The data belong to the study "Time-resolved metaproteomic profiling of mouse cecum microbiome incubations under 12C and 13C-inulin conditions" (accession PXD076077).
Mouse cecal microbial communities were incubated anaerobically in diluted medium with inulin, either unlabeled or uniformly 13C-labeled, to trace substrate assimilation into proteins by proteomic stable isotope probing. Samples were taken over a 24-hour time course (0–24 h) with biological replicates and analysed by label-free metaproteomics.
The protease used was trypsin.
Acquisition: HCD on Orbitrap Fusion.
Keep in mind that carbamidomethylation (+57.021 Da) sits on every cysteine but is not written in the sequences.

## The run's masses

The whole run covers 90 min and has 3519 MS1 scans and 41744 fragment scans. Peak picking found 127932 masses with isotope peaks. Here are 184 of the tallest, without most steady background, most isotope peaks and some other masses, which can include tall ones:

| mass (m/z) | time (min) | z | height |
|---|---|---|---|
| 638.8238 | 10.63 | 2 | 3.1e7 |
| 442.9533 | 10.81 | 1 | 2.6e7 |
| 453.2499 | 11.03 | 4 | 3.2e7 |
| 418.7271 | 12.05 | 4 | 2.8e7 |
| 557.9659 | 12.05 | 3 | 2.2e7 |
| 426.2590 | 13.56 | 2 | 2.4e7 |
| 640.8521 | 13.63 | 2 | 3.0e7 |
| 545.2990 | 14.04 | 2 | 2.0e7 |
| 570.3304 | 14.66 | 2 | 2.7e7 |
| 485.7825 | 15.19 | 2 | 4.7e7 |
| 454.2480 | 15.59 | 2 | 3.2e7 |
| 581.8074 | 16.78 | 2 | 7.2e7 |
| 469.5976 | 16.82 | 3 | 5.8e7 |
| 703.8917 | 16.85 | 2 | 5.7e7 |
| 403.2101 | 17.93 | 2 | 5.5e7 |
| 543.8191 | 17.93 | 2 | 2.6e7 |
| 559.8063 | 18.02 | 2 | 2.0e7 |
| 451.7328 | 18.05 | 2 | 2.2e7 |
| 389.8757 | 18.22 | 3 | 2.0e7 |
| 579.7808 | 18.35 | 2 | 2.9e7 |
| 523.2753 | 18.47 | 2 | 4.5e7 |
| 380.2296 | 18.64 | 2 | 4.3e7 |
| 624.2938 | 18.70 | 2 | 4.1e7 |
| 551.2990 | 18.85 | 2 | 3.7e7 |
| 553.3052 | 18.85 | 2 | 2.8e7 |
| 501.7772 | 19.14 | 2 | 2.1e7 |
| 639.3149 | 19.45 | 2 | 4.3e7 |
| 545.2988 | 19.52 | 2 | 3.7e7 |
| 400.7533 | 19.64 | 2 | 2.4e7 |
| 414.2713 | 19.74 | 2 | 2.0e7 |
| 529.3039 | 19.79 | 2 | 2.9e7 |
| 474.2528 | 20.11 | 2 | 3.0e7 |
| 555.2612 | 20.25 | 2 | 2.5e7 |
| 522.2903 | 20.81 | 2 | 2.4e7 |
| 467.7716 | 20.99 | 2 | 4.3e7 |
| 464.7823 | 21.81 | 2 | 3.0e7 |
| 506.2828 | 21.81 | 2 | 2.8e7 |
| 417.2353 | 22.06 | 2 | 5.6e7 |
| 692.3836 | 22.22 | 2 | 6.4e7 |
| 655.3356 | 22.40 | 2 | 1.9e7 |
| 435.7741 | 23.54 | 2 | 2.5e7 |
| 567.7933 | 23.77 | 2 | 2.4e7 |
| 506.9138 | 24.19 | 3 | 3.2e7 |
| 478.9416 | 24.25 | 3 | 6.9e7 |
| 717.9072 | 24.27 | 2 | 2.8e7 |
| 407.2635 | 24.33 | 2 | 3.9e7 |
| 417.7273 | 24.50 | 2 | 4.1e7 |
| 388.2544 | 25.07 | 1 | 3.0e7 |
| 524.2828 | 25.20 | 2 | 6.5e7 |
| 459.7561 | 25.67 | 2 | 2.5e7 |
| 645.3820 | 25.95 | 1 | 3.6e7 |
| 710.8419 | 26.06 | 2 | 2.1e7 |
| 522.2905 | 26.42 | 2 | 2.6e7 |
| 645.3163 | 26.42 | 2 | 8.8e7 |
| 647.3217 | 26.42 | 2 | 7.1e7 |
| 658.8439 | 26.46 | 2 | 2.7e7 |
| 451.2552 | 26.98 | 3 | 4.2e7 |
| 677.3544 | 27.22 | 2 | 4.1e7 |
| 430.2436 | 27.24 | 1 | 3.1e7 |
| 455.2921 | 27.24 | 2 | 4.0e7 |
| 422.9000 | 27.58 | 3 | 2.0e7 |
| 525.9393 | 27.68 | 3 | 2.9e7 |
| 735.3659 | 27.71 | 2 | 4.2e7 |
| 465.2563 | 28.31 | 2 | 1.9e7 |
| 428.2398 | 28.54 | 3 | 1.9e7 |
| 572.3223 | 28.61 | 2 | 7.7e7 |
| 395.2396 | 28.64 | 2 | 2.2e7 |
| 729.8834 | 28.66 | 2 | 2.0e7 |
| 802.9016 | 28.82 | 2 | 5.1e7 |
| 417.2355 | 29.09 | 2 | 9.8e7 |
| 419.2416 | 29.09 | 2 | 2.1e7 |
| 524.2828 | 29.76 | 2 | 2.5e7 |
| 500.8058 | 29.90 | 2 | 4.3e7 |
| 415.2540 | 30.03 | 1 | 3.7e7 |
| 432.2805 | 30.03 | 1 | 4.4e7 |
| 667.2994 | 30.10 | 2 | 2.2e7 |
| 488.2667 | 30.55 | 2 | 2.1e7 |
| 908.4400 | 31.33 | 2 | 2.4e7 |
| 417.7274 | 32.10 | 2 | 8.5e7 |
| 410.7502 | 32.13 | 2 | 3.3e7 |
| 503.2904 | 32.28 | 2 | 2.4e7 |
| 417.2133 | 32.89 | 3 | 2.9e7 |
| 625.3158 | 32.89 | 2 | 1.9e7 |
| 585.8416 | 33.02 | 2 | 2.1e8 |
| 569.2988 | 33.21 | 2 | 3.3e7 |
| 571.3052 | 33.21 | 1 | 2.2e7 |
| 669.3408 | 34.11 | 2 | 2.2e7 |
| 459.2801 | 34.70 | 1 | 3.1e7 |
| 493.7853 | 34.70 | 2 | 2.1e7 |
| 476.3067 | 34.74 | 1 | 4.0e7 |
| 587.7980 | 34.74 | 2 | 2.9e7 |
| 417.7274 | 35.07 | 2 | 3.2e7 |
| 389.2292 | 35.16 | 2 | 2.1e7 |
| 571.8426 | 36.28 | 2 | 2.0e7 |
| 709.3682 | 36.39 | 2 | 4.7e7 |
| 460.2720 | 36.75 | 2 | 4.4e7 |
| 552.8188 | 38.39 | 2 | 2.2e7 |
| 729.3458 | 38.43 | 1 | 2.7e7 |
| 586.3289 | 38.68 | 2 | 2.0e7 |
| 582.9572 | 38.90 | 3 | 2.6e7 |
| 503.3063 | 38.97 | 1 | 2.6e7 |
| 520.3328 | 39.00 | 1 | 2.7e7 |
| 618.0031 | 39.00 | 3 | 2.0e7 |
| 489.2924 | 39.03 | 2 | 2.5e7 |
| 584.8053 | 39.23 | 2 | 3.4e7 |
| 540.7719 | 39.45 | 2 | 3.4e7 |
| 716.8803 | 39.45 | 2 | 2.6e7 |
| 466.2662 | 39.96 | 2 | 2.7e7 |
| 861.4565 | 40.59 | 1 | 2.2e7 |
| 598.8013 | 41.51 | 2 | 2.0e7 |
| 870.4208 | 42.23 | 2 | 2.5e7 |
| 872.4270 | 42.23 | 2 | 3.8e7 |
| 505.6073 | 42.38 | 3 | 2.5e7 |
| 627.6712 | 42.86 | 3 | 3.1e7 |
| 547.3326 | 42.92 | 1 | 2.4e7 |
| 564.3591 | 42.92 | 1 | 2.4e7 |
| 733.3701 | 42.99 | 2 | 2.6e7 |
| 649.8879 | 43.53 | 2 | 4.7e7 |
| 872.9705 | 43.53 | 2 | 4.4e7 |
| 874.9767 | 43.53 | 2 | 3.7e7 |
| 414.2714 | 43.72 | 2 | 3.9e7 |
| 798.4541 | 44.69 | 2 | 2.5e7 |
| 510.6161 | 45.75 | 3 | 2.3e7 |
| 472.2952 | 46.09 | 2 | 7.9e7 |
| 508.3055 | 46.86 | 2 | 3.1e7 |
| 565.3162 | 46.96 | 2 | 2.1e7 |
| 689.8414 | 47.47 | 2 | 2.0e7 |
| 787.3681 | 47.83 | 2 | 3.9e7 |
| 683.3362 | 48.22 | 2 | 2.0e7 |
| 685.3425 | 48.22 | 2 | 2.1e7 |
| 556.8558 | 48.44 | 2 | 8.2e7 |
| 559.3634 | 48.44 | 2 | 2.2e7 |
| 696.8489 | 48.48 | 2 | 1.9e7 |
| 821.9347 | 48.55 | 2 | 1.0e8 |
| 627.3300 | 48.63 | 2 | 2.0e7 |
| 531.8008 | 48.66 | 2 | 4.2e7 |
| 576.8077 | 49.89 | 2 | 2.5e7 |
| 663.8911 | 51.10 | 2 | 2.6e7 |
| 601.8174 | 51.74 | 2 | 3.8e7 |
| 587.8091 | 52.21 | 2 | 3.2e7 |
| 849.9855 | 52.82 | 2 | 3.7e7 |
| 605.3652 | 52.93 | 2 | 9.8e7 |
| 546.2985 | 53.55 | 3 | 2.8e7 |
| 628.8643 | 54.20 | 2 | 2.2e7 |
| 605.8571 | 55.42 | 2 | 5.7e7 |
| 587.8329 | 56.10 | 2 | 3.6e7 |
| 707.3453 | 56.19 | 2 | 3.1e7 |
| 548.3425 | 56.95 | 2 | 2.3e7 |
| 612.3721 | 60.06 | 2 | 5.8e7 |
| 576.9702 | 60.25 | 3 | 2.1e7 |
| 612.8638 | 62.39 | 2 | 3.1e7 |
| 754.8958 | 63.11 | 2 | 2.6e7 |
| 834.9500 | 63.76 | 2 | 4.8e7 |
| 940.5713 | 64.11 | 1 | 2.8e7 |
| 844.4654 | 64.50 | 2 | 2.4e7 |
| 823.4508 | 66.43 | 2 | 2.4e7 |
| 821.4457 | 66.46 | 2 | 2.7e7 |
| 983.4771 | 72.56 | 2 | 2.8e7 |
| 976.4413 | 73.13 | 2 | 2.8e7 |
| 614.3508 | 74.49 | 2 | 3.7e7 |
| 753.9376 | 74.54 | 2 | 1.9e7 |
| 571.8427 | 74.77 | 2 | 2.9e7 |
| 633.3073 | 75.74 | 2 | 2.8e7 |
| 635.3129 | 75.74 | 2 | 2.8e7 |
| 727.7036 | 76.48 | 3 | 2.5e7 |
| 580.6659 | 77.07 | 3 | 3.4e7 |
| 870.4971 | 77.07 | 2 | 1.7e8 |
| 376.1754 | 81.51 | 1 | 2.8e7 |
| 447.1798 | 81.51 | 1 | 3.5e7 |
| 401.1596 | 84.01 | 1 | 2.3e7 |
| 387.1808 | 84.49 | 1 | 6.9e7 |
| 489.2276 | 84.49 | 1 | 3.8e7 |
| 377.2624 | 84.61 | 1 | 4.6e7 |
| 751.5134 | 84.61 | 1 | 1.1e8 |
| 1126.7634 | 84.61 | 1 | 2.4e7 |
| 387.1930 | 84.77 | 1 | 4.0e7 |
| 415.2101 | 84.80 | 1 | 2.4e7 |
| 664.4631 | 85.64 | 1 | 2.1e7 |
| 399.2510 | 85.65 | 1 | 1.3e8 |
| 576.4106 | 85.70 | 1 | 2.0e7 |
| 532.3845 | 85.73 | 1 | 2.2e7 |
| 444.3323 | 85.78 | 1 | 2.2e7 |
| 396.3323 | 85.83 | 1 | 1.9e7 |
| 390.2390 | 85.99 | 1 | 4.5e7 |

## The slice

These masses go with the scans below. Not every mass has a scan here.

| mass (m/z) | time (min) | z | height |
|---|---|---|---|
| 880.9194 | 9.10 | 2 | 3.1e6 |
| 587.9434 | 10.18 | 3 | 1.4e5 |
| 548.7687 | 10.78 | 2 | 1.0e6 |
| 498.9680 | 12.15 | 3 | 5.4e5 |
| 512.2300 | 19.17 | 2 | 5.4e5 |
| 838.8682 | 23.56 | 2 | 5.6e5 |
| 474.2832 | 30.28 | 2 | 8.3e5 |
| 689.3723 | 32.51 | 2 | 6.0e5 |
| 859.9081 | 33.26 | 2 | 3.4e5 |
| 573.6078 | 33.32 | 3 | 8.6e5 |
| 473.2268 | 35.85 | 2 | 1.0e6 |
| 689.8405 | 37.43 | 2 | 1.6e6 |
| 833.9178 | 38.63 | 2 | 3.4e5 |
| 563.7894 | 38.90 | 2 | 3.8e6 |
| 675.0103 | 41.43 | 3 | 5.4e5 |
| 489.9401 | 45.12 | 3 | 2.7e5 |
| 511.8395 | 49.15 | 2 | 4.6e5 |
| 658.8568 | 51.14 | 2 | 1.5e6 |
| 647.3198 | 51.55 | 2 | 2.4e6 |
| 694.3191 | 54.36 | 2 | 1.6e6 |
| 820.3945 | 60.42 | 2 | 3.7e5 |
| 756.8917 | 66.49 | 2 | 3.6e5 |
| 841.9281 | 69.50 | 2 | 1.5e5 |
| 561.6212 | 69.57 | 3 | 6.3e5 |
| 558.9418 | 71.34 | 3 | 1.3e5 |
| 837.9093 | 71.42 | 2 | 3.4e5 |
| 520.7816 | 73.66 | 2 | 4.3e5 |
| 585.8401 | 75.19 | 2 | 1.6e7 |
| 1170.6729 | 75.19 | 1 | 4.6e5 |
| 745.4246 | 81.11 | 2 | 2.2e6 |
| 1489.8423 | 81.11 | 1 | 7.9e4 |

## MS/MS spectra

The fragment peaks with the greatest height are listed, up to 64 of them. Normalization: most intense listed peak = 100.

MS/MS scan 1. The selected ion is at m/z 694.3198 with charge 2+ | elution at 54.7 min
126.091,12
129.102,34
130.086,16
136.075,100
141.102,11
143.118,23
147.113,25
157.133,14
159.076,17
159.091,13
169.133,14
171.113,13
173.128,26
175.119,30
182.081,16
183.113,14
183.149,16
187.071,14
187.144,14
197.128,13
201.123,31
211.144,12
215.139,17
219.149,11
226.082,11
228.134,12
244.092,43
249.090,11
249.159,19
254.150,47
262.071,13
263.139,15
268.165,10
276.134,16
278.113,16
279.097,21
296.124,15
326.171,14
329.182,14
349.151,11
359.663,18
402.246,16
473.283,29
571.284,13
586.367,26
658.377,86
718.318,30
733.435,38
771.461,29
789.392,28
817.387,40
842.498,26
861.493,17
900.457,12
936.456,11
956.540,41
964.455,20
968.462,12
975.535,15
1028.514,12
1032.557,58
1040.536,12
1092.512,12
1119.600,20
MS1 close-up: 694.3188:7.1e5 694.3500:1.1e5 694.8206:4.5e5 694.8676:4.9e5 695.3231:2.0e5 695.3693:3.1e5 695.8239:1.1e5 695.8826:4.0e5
Assignments: 182.081 is y1 +Y, 296.124 is y2 +N, 571.284 is b5, 718.318 is b6 +M[+15.9949], 359.663 is b6++, 817.387 is b7 +V, 964.455 is b8 +F, 1092.512 is b9 +Q, 278.113 is y2-H2O, 279.097 is y2-NH3, 900.457 is b8-CH4SO, 1028.514 is b9-CH4SO, 789.392 is a7, 936.456 is a8, 136.075 is immonium Y
Interpretation: DRDIAM[+15.9949]VFQNY [almost certain, 99%]

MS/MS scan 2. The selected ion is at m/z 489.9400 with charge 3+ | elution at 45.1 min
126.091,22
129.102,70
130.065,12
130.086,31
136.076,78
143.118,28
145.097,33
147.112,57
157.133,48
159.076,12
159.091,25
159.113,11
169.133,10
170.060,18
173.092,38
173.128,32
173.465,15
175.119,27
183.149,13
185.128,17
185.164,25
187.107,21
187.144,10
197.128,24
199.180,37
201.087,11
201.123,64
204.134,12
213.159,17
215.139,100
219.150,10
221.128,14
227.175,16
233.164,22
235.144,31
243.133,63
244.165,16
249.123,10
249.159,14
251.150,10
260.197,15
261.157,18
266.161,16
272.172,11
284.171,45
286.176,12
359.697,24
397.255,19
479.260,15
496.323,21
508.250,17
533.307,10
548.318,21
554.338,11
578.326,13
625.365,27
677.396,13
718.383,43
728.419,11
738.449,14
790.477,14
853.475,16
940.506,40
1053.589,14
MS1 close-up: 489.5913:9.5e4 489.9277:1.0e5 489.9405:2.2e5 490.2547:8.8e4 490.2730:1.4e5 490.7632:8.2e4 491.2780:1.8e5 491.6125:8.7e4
Assignments: 147.112 is y1 +K, 284.171 is y2 +H, 397.255 is y3 +I, 496.323 is y4 +V, 625.365 is y5 +E, 738.449 is y6 +I, 853.475 is y7 +D, 940.506 is y8 +S, 1053.589 is y9 +L, 243.133 is b2 +LE, 129.102 is y1-H2O, 130.086 is y1-NH3, 266.161 is y2-H2O, 215.139 is a2, 286.176 is int(TAL), 479.260 is int(EVIH)
Interpretation: LETALSDIEVIHK [almost certain, 99%]

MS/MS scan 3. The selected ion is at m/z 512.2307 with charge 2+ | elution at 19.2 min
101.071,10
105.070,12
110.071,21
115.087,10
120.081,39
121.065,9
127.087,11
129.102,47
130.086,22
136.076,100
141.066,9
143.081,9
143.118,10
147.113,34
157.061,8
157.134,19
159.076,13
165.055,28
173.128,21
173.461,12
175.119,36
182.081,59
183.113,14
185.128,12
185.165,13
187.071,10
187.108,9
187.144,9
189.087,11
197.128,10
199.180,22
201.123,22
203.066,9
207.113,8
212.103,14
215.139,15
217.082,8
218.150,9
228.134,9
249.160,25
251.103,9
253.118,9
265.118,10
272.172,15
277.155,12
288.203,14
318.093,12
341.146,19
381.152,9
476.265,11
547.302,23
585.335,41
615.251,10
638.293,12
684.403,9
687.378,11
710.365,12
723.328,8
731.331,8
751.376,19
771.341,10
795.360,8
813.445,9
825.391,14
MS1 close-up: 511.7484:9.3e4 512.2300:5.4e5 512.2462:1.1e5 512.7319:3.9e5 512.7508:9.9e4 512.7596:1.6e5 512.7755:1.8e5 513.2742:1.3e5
Assignments: 182.081 is y1 +Y, 253.118 is y2 +A, 381.152 is b3 +ENH, 615.251 is b5 +YA, 771.341 is b7 +VG, 228.134 is int(AVG), 110.071 is immonium H, 136.076 is immonium Y
Interpretation: ENHYAVGAY [about even, 50%]; alternatively something else [about even, 50%]

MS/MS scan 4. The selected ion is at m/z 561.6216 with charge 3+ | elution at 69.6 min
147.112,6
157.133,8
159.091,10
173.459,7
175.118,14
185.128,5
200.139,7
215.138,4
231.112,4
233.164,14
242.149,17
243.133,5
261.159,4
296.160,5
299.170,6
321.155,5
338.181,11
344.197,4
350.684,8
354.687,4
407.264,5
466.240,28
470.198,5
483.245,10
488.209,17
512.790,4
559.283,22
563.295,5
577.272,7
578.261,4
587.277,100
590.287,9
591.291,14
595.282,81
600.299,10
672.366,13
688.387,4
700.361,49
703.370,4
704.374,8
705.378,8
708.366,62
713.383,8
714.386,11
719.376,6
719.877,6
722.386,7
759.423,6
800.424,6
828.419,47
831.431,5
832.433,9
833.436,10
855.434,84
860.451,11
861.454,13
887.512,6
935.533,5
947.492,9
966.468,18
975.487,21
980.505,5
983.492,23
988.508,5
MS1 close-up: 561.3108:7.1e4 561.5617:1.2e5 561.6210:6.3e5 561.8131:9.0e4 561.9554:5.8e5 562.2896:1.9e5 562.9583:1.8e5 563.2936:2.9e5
Assignments: 175.118 is y1 +R, 338.181 is y2 +Y, 466.240 is y3 +Q, 595.282 is y4 +E, 708.366 is y5 +I, 354.687 is y5++, 855.434 is y6 +F, 983.492 is y7 +Q, 488.209 is b4, 587.277 is b5 +V, 700.361 is b6 +L, 350.684 is b6++, 828.419 is b7 +Q, 975.487 is b8 +F, 321.155 is y2-NH3, 577.272 is y4-H2O, 578.261 is y4-NH3, 966.468 is y7-NH3, 483.245 is y7-H2O++, 470.198 is b4-H2O, 600.299 is b10-H2O++, 559.283 is a5, 672.366 is a6, 800.424 is a7, 947.492 is a8, 215.138 is int(IE-CO), 233.164 is int(FI-CO), 242.149 is int(LQ), 243.133 is int(IE), 261.159 is int(FI)
Interpretation: RDESVLQFIEQYR [almost certain, 99%]

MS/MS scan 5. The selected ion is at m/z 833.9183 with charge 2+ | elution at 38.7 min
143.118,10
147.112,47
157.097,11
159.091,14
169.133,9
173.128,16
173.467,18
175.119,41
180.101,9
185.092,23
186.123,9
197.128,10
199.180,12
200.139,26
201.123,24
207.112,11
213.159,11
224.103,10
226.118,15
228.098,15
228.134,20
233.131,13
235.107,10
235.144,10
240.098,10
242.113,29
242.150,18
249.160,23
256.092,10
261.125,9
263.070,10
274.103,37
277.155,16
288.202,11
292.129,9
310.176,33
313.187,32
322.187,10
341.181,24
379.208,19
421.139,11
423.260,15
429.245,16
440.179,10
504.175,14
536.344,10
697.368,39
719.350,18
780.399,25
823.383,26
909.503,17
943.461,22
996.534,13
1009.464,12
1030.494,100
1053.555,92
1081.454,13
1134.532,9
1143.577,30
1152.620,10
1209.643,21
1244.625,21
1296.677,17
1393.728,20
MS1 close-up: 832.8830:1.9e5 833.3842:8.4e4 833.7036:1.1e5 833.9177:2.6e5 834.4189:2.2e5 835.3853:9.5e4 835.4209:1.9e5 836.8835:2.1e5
Assignments: 147.112 is y1 +K, 310.176 is y2 +Y, 423.260 is y3 +L, 536.344 is y4 +L, 909.503 is y8, 996.534 is y9 +S, 1053.555 is y10 +G, 1152.620 is y11 +V, 1209.643 is y12 +G, 1296.677 is y13 +S, 1393.728 is y14 +P, 697.368 is y14++, 274.103 is b3 +DGT, 256.092 is b3-H2O, 440.179 is b5-H2O, 224.103 is int(PSG-H2O), 242.113 is int(PSG), 313.187 is int(AQL), 341.181 is int(PSGV)
Interpretation: DGTPSGVGSSSAQLLYK [almost certain, 99%]

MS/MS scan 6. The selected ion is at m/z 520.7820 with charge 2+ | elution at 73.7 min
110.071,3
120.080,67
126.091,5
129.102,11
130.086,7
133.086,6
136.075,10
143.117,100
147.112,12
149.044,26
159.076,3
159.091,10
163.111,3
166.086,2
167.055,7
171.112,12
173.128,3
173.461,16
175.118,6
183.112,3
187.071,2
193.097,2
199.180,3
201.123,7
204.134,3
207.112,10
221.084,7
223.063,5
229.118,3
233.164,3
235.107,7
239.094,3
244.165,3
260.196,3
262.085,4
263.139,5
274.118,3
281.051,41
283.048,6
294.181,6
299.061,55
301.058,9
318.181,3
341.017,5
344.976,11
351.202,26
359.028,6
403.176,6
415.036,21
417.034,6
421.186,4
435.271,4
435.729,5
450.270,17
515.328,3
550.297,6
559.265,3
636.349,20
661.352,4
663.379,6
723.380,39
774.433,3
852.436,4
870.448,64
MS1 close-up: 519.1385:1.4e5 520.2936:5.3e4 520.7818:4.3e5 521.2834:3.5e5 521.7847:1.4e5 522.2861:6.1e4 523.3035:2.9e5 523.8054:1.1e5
Assignments: 147.112 is y1 +K, 294.181 is y2 +F, 351.202 is y3 +G, 450.270 is y4 +V, 636.349 is y5 +W, 723.380 is y6 +S, 870.448 is y7 +F, 435.729 is y7++, 171.112 is b2 +GI, 318.181 is b3 +F, 129.102 is y1-H2O, 130.086 is y1-NH3, 852.436 is y7-H2O, 143.117 is a2, 207.112 is int(FS-CO), 235.107 is int(FS), 274.118 is int(SW), 403.176 is int(FSW-H2O), 421.186 is int(FSW), 120.080 is immonium F, 159.091 is immonium W
Interpretation: GIFSWVGFK [almost certain, 98%]

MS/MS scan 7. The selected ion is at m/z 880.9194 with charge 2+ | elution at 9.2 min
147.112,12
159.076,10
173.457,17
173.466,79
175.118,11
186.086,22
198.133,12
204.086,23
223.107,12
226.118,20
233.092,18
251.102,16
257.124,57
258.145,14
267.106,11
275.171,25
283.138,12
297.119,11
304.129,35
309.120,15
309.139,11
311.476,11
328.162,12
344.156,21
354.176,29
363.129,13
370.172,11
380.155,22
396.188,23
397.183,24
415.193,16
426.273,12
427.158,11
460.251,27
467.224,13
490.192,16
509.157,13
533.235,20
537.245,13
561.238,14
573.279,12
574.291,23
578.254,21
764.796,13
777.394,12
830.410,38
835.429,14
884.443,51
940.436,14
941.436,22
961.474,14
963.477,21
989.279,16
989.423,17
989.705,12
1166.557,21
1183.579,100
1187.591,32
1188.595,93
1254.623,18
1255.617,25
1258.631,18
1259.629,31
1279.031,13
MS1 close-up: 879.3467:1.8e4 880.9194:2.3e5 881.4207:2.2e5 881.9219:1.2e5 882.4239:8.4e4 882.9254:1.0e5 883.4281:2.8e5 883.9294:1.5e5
Assignments: 147.112 is y1 +K, 275.171 is y2 +Q, 460.251 is y4 +GQ, 574.291 is y5 +N, 830.410 is y8 +GAQ, 1183.579 is y11 +PQQ, 1254.623 is y12 +A, 251.102 is b2 +YS, 578.254 is b6, 258.145 is y2-NH3, 941.436 is y9-NH3, 1166.557 is y11-NH3, 233.092 is b2-H2O, 304.129 is b3-H2O, 490.192 is b5-NH3, 223.107 is a2, 257.124 is int(AGQ), 328.162 is int(AGQA), 344.156 is int(SAGQ), 354.176 is int(PQQ), 1255.617 is y12 isotope
Interpretation: YSAGQAPQQGAQNGQQK [almost certain, 99%]

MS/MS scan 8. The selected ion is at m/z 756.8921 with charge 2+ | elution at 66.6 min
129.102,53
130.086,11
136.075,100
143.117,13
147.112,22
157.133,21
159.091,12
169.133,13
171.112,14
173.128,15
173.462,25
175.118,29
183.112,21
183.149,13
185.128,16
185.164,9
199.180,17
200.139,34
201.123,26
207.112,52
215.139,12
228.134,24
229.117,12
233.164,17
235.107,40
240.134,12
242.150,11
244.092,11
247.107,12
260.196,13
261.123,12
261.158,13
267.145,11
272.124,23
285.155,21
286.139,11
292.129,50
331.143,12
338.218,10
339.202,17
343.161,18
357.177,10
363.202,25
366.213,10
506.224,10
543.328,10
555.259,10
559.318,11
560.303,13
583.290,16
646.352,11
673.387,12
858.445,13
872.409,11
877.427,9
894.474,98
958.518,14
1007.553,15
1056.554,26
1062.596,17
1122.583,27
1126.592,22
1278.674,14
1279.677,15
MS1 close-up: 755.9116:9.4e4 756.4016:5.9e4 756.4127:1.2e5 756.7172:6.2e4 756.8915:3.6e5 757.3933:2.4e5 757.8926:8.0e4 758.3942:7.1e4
Assignments: 147.112 is y1 +K, 260.196 is y2 +L, 583.290 is y4 +CY, 894.474 is y7 +PTL, 1007.553 is y8 +I, 1122.583 is y9 +D, 1278.674 is y11 +GV, 235.107 is b2 +YA, 292.129 is b3 +G, 506.224 is b5 +VD, 129.102 is y1-H2O, 130.086 is y1-NH3, 207.112 is a2, 228.134 is int(AGV), 272.124 is int(GVD), 343.161 is int(AGVD), 136.075 is immonium Y, 1279.677 is y11 isotope
Interpretation: YAGVDIPTLCYLK [almost certain, 99%]

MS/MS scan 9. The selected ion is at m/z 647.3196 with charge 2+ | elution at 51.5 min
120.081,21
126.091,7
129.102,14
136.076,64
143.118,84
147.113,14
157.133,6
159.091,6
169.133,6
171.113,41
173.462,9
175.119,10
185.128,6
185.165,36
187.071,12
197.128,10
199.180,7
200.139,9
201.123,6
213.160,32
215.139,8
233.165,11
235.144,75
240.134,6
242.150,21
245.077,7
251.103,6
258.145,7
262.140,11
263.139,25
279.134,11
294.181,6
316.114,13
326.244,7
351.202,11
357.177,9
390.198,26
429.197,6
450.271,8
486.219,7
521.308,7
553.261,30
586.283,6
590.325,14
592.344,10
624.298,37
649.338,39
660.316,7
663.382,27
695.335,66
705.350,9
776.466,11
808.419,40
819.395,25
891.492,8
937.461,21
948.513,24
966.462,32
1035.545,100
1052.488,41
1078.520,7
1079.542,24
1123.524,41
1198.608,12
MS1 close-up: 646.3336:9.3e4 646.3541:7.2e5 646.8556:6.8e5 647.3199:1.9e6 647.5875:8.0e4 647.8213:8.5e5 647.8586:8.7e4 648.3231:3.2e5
Assignments: 147.113 is y1 +K, 262.140 is y2 +D, 390.198 is y4 +GA, 553.261 is y5 +Y, 624.298 is y6 +A, 695.335 is y7 +A, 808.419 is y8 +L, 937.461 is y9 +E, 1052.488 is y10 +D, 1123.524 is y11 +A, 171.113 is b2 +GL, 242.150 is b3 +A, 357.177 is b4 +D, 486.219 is b5 +E, 129.102 is y1-H2O, 143.118 is a2, 157.133 is int(LA-CO), 185.128 is int(LA), 187.071 is int(AD), 245.077 is int(DE), 316.114 is int(ADE), 429.197 is int(LADE), 136.076 is immonium Y
Interpretation: GLADELAAYGADK [almost certain, 99%]

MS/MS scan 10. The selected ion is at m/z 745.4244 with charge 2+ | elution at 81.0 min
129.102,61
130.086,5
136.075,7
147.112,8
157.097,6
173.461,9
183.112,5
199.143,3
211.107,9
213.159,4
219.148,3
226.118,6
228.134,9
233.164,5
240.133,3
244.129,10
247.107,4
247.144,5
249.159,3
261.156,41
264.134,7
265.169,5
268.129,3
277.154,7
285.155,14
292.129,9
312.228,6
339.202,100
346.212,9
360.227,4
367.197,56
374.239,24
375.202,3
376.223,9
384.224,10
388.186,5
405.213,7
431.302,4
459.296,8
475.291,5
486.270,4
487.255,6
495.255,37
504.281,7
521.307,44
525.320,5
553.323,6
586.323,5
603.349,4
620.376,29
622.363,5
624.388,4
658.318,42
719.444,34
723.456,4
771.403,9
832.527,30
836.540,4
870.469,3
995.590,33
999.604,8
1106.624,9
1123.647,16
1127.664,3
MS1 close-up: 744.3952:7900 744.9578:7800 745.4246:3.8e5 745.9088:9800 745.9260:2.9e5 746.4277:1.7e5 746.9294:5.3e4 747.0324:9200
Assignments: 147.112 is y1 +K, 261.156 is y2 +N, 374.239 is y3 +L, 521.307 is y4 +F, 620.376 is y5 +V, 719.444 is y6 +V, 360.227 is y6++, 832.527 is y7 +I, 995.590 is y8 +Y, 1123.647 is y9 +Q, 211.107 is b2 +[-17.0265]-QV, 268.129 is b3 +G, 367.197 is b4 +V, 495.255 is b5 +Q, 658.318 is b6 +Y, 771.403 is b7 +I, 870.469 is b8 +V, 129.102 is y1-H2O, 130.086 is y1-NH3, 244.129 is y2-NH3, 504.281 is y4-NH3, 603.349 is y5-NH3, 1106.624 is y9-NH3, 183.112 is a2, 240.133 is a3, 339.202 is a4, 157.097 is int(VG), 199.143 is int(VV), 213.159 is int(IV), 219.148 is int(VF-CO), 228.134 is int(VQ), 247.144 is int(VF), 249.159 is int(YI-CO), 264.134 is int(QY-CO), 277.154 is int(YI), 285.155 is int(GVQ), 292.129 is int(QY), 312.228 is int(IVV), 346.212 is int(VVF), 375.202 is int(FLN), 376.223 is int(YIV), 384.224 is int(VGVQ), 405.213 is int(QYI), 459.296 is int(IVVF), 475.291 is int(YIVV), 136.075 is immonium Y
Interpretation: [-17.0265]-QVGVQYIVVFLNK [almost certain, 99%]

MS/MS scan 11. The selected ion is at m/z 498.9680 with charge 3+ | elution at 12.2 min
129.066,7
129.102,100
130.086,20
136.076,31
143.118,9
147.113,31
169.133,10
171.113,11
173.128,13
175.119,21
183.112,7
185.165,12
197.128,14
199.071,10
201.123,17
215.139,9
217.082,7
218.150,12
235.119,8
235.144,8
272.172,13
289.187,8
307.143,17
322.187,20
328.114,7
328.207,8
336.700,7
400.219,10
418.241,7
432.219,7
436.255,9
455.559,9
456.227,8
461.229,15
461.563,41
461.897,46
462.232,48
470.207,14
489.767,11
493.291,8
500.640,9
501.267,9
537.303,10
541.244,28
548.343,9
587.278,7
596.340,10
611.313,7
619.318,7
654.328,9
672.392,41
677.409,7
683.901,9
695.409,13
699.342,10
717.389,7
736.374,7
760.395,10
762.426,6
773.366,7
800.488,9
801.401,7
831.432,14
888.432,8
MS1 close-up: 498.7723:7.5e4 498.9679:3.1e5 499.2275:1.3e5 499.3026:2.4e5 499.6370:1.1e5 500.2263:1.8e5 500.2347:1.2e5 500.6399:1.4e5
Assignments: 147.113 is y1 +K, 672.392 is y6, 336.700 is y6++, 800.488 is y7 +K, 548.343 is y10++ +PVV, 683.901 is y13++ +AEA, 400.219 is b4, 596.340 is b6 +PV, 695.409 is b7 +V, 129.102 is y1-H2O, 130.086 is y1-NH3, 183.112 is b2-NH3, 493.291 is precursor-NH3+++
Interpretation: KAEAPVVKPVETVK [highly likely, 90%]

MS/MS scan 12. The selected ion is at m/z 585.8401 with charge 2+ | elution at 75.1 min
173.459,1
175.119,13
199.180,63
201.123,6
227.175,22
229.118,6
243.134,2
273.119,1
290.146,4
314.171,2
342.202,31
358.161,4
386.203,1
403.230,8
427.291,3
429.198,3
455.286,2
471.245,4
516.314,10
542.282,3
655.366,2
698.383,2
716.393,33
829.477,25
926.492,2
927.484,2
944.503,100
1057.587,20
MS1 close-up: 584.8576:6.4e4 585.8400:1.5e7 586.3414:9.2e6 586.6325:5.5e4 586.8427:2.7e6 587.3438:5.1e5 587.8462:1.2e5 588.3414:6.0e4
Assignments: 175.119 is y1 +R, 290.146 is y2 +D, 403.230 is y3 +L, 516.314 is y4 +L, 716.393 is y6 +EA, 829.477 is y7 +L, 944.503 is y8 +D, 1057.587 is y9 +L, 227.175 is b2 +IL, 342.202 is b3 +D, 455.286 is b4 +L, 655.366 is b6 +EA, 273.119 is y2-NH3, 386.203 is y3-NH3, 698.383 is y6-H2O, 926.492 is y8-H2O, 927.484 is y8-NH3, 199.180 is a2, 427.291 is a4, 201.123 is int(LD-CO), 229.118 is int(LD), 243.134 is int(LE), 314.171 is int(LEA), 358.161 is int(DLE), 429.198 is int(DLEA), 471.245 is int(LDLE)
Interpretation: ILDLEALLDR [almost certain, 99%]

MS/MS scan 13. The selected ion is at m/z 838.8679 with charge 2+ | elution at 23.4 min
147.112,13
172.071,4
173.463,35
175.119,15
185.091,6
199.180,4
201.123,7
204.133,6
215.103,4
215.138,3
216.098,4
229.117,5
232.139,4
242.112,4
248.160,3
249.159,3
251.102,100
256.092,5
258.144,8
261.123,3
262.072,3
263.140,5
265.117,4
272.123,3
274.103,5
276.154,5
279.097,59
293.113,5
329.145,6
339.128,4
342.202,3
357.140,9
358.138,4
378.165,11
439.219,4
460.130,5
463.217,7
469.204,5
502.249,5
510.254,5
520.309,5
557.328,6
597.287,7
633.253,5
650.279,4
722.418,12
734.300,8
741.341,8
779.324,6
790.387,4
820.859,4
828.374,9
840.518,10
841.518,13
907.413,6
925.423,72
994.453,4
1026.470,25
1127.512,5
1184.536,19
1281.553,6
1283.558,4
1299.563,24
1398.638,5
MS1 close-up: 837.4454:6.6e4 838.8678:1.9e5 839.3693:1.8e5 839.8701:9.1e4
Assignments: 147.112 is y1 +K, 276.154 is y2 +E, 439.219 is y3 +Y, 510.254 is y4 +A, 597.287 is y5 +S, 1127.512 is y11, 1184.536 is y12 +G, 1299.563 is y13 +D, 650.279 is y13++, 1398.638 is y14 +V, 279.097 is b2 +DY, 378.165 is b3 +V, 258.144 is y2-H2O, 1281.553 is y13-H2O, 251.102 is a2, 185.091 is int(PS), 215.103 is int(VD), 242.112 is int(PSG), 263.140 is int(YV), 265.117 is int(YE-CO), 272.123 is int(VDG), 293.113 is int(YE)
Interpretation: DYVDGSTPSGTSAYEK [more likely than not, 75%]; alternatively DYVDGTSPSGTSAYEK [less likely, 20%]

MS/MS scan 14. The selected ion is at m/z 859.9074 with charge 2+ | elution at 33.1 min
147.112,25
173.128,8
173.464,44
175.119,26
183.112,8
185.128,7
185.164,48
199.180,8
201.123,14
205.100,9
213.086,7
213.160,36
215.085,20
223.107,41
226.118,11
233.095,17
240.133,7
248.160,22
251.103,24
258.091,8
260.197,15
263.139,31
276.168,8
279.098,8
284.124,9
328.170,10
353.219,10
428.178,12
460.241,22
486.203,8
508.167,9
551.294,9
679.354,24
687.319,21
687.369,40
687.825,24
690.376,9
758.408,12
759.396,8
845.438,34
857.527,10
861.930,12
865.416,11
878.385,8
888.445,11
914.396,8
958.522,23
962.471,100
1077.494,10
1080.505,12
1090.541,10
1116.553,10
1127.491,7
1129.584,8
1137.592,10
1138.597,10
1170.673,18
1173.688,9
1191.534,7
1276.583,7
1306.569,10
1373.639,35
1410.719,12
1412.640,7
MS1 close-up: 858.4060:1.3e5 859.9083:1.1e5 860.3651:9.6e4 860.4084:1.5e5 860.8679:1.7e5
Assignments: 147.112 is y1 +K, 248.160 is y2 +T, 460.241 is y4 +PD, 759.396 is y7 +NGK, 888.445 is y8 +E, 1116.553 is y10 +LD, 1276.583 is y11 +C, 1373.639 is y12 +P, 687.319 is y12++, 233.095 is b2 +MT, 215.085 is b2-H2O, 328.170 is b3-H2O, 205.100 is a2, 486.203 is int(PCLD), 687.825 is y12++ isotope
Interpretation: MTLPCLDENGKPDTK [almost certain, 99%]

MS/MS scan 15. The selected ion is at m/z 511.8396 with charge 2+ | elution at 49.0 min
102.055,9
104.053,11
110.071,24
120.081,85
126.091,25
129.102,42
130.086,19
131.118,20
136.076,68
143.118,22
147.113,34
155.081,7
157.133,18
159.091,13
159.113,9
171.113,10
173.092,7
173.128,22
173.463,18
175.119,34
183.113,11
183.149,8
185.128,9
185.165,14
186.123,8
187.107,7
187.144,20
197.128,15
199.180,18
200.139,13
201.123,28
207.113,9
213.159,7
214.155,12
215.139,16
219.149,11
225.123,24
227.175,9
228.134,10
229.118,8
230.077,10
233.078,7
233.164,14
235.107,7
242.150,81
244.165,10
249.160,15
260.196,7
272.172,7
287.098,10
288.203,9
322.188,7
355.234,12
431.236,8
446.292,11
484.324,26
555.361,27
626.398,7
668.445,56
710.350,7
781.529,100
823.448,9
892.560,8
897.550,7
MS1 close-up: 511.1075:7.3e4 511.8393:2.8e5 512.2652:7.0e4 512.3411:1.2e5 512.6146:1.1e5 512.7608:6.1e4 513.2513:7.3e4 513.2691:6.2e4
Assignments: 175.119 is y1 +R, 288.203 is y2 +I, 484.324 is y4 +PV, 555.361 is y5 +A, 668.445 is y6 +L, 781.529 is y7 +I, 242.150 is b2 +IQ, 355.234 is b3 +I, 892.560 is y8-NH3, 225.123 is b2-NH3, 214.155 is a2
Interpretation: IQILAPVIR [almost certain, 99%]

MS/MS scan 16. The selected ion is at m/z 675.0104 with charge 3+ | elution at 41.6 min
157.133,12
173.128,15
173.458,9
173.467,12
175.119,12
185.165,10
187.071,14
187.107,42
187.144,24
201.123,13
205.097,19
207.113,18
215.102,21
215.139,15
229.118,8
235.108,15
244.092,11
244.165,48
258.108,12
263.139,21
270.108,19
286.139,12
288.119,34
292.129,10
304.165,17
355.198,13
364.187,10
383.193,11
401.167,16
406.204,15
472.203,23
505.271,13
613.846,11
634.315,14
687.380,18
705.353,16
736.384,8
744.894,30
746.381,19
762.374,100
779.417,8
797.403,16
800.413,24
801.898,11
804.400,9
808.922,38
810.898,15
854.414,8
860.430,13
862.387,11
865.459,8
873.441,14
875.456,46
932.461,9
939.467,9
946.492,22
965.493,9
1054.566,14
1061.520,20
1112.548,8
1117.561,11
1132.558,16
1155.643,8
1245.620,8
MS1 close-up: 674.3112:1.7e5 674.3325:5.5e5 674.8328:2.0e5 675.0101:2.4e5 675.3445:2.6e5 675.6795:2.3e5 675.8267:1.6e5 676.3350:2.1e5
Assignments: 736.384 is y7, 873.441 is y8 +H, 746.381 is y14++, 810.898 is y15++ +E, 860.430 is y16++ +V, 205.097 is b2 +FG, 304.165 is b3 +V, 801.898 is y15-H2O++, 932.461 is b9-H2O
Interpretation: FGVVEGLM[+15.9949]TTVHSTTATQK [highly likely, 90%]

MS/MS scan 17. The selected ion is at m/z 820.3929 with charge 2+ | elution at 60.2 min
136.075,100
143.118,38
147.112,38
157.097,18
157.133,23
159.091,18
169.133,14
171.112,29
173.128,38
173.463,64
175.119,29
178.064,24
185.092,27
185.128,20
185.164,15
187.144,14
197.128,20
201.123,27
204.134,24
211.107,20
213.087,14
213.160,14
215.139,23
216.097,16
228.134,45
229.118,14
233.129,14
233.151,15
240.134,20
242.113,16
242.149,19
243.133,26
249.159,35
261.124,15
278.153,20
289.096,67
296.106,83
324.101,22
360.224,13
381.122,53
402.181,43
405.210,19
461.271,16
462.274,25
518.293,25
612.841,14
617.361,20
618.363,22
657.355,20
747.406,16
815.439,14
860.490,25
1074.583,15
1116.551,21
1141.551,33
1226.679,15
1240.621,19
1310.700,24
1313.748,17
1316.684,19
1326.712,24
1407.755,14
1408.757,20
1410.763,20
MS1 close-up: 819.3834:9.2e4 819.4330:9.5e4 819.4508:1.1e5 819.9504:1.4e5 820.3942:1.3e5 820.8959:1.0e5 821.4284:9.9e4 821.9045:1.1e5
Assignments: 147.112 is y1 +K, 278.153 is y2 +M, 462.274 is y4 +AI, 618.363 is y6 +GV, 747.406 is y7 +E, 860.490 is y8 +L, 1074.583 is y10 +DV, 1316.684 is y13 +GAN, 324.101 is b2 +CY, 381.122 is b3 +G, 261.124 is y2-NH3, 296.106 is a2, 228.134 is int(GVA), 136.075 is immonium Y
Interpretation: CYGANDVLEGVAIMK [almost certain, 99%]

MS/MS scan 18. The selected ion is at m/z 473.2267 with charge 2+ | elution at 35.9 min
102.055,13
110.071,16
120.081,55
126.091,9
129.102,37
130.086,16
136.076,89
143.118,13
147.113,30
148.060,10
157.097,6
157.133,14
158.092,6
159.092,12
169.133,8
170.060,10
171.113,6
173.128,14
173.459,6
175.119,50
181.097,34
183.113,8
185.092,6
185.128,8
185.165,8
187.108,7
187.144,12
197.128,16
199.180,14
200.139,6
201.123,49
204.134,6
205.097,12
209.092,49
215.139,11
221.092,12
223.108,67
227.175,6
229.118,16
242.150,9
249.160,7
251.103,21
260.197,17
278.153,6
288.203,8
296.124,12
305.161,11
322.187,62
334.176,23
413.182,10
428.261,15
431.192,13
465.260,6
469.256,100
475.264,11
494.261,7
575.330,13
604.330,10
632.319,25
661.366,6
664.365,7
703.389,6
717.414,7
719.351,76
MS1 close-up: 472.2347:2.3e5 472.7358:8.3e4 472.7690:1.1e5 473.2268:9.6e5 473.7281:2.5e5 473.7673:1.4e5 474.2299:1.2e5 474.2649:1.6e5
Assignments: 175.119 is y1 +R, 322.187 is y2 +F, 469.256 is y3 +F, 632.319 is y4 +Y, 719.351 is y5 +S, 158.092 is y1-NH3, 305.161 is y2-NH3, 209.092 is b2-H2O, 296.124 is b3-H2O, 102.055 is a1, 157.097 is int(PS-CO), 185.092 is int(PS), 223.108 is int(SY-CO), 251.103 is int(SY), 120.081 is immonium F, 136.076 is immonium Y
Interpretation: EPSYFFR [almost certain, 98%]

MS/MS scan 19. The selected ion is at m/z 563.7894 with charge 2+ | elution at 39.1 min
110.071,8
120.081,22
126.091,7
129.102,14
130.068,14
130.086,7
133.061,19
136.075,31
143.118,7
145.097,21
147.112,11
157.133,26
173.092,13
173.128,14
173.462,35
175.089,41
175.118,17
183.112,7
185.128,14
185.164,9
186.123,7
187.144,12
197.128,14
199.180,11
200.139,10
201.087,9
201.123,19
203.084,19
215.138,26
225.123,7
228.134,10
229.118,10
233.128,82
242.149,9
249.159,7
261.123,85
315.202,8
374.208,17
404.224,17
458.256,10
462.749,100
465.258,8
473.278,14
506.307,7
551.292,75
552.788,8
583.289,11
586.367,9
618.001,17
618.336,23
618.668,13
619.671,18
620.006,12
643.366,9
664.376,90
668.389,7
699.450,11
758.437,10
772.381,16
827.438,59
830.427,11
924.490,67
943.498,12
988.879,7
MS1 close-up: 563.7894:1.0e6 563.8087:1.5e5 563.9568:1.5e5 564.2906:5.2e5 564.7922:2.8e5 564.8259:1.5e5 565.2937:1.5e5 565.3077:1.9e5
Assignments: 175.118 is y1 +R, 404.224 is y3 +TQ, 551.292 is y4 +F, 664.376 is y5 +I, 827.438 is y6 +Y, 924.490 is y7 +P, 462.749 is y7++, 203.084 is b2 +MA, 175.089 is a2, 233.128 is int(PY-CO), 261.123 is int(PY), 374.208 is int(PYI), 120.081 is immonium F, 136.075 is immonium Y
Interpretation: MAPYIFTQR [almost certain, 99%]

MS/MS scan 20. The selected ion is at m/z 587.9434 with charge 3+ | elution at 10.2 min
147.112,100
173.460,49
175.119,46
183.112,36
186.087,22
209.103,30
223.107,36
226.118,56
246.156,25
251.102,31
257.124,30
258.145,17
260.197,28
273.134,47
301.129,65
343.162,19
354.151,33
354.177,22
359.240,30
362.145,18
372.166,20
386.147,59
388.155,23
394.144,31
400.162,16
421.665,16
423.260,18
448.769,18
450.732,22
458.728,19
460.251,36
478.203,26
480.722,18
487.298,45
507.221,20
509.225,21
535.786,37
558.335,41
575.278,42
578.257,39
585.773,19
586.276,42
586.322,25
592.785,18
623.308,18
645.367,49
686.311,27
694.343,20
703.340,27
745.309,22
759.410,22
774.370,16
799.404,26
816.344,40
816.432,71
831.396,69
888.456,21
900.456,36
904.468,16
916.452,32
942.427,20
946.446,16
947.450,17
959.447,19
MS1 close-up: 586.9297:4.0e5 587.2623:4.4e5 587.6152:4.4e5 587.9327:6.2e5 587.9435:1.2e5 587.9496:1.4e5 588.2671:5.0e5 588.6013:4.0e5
Against scan 7, this peptide measures about 0.98 Da heavier. Recurring here: that scan's b2, b6, y1 and y4. Moved by the same mass: scan 7's y5 to 575.278, y8 to 831.396.
Assignments: 147.112 is y1 +K, 460.251 is y4 +GQQ, 575.278 is y5 +N[+0.9840], 703.340 is y6 +Q, 774.370 is y7 +A, 831.396 is y8 +G, 959.447 is y9 +Q, 592.785 is y11++ +PQ, 251.102 is b2 +YS, 507.221 is b5 +AGQ, 578.257 is b6 +A, 258.145 is y2-NH3, 686.311 is y6-NH3, 942.427 is y9-NH3, 223.107 is a2, 257.124 is int(AGQ), 354.177 is int(PQQ)
Interpretation: YSAGQAPQQGAQN[+0.9840]GQQK [almost certain, 98%]

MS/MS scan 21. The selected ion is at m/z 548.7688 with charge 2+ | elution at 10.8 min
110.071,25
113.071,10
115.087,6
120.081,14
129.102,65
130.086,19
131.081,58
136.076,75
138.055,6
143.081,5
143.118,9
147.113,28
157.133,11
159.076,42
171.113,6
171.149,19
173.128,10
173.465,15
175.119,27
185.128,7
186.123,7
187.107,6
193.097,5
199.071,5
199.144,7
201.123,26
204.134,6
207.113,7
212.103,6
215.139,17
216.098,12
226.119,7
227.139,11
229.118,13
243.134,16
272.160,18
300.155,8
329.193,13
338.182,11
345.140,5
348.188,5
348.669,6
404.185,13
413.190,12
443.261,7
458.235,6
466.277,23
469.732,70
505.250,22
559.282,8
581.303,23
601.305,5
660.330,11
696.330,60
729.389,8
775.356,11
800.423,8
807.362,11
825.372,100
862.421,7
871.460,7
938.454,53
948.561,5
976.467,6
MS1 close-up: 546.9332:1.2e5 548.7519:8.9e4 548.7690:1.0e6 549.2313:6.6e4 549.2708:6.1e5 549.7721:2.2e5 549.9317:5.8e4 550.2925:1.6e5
Assignments: 175.119 is y1 +R, 338.182 is y2 +Y, 466.277 is y3 +K, 581.303 is y4 +D, 696.330 is y5 +N[+0.9840], 348.669 is y5++, 825.372 is y6 +E, 413.190 is y6++, 938.454 is y7 +L, 469.732 is y7++, 505.250 is y8++ +A, 159.076 is b2 +SA, 272.160 is b3 +L, 807.362 is y6-H2O, 404.185 is y6-H2O++, 131.081 is a2, 157.133 is int(AL-CO), 185.128 is int(AL), 215.139 is int(LE-CO), 243.134 is int(LE), 136.076 is immonium Y
Interpretation: SALEN[+0.9840]DKYR [almost certain, 99%]

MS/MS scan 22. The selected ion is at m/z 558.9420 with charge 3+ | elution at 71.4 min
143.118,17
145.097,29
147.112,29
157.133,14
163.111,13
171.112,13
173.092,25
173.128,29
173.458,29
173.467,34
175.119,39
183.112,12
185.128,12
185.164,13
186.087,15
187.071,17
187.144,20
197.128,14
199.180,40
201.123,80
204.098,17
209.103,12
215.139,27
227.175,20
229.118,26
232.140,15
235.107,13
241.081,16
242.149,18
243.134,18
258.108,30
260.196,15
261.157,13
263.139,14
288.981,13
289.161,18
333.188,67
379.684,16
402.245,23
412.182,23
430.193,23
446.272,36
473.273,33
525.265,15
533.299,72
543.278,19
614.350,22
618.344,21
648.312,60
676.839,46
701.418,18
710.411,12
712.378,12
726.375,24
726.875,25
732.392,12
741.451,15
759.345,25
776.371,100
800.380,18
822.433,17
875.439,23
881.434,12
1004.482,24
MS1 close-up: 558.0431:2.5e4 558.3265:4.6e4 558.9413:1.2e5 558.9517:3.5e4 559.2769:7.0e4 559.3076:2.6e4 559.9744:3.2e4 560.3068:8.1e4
Assignments: 175.119 is y1 +R, 289.161 is y2 +N, 402.245 is y3 +L, 648.312 is y5 +DM, 776.371 is y6 +Q, 875.439 is y7 +V, 1004.482 is y8 +E, 173.092 is b2 +TA, 430.193 is b5 +EGA, 543.278 is b6 +L, 800.380 is b8 +QE, 759.345 is y6-NH3, 379.684 is y6-H2O++, 412.182 is b5-H2O, 525.265 is b6-H2O, 881.434 is b9-H2O, 145.097 is a2, 242.149 is int(GAL), 258.108 is int(AEG)
Interpretation: TAEGALQEVQDMLNR [almost certain, 99%]

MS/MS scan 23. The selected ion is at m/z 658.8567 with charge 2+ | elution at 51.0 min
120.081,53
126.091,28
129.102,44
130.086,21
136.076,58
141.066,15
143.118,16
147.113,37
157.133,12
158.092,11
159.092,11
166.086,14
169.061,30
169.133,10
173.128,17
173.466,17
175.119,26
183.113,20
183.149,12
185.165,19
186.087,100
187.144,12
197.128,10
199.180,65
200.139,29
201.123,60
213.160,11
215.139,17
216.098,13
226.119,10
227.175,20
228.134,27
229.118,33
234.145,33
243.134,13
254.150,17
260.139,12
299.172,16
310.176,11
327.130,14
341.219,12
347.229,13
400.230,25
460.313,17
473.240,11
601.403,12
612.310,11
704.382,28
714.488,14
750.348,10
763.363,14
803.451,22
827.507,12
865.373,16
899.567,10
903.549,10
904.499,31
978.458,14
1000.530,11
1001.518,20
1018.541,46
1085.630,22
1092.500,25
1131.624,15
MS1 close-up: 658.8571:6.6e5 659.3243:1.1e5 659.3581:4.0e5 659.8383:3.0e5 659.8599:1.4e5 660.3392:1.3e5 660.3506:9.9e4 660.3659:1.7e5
Assignments: 147.113 is y1 +K, 234.145 is y2 +S, 347.229 is y3 +I, 460.313 is y4 +L, 704.382 is y6 +ED, 803.451 is y7 +V, 904.499 is y8 +T, 1018.541 is y9 +N, 1131.624 is y10 +I, 186.087 is b2 +AN, 299.172 is b3 +I, 129.102 is y1-H2O, 130.086 is y1-NH3, 1000.530 is y9-H2O, 1001.518 is y9-NH3, 169.061 is b2-NH3, 158.092 is a2
Interpretation: ANINTVEDLISK [almost certain, 99%]

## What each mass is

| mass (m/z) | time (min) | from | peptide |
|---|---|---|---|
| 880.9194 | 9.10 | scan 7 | YSAGQAPQQGAQNGQQK |
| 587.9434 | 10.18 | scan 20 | YSAGQAPQQGAQN[+0.9840]GQQK |
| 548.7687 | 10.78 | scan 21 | SALEN[+0.9840]DKYR |
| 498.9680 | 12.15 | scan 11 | KAEAPVVKPVETVK |
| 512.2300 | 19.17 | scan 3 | ENHYAVGAY (only a guess) |
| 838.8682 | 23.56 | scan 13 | DYVDGSTPSGTSAYEK (uncertain) |
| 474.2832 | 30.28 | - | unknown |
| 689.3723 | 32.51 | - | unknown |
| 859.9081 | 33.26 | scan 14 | MTLPCLDENGKPDTK |
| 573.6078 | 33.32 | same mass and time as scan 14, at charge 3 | MTLPCLDENGKPDTK |
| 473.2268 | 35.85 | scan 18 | EPSYFFR |
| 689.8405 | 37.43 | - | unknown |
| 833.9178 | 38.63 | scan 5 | DGTPSGVGSSSAQLLYK |
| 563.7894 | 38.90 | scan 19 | MAPYIFTQR |
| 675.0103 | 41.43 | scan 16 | FGVVEGLM[+15.9949]TTVHSTTATQK |
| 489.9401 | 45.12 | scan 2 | LETALSDIEVIHK |
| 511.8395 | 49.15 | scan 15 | IQILAPVIR |
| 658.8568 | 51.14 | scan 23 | ANINTVEDLISK |
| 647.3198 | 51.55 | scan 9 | GLADELAAYGADK |
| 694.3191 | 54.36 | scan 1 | DRDIAM[+15.9949]VFQNY |
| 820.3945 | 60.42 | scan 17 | CYGANDVLEGVAIMK |
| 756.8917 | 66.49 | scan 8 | YAGVDIPTLCYLK |
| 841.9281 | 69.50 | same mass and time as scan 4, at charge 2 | RDESVLQFIEQYR |
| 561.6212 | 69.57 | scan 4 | RDESVLQFIEQYR |
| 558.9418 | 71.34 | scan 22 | TAEGALQEVQDMLNR |
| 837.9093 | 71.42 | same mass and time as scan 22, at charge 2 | TAEGALQEVQDMLNR |
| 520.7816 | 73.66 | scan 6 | GIFSWVGFK |
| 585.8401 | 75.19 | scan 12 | ILDLEALLDR |
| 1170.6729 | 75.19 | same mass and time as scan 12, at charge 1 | ILDLEALLDR |
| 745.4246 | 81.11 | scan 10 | [-17.0265]-QVGVQYIVVFLNK |
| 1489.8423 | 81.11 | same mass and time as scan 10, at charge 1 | [-17.0265]-QVGVQYIVVFLNK |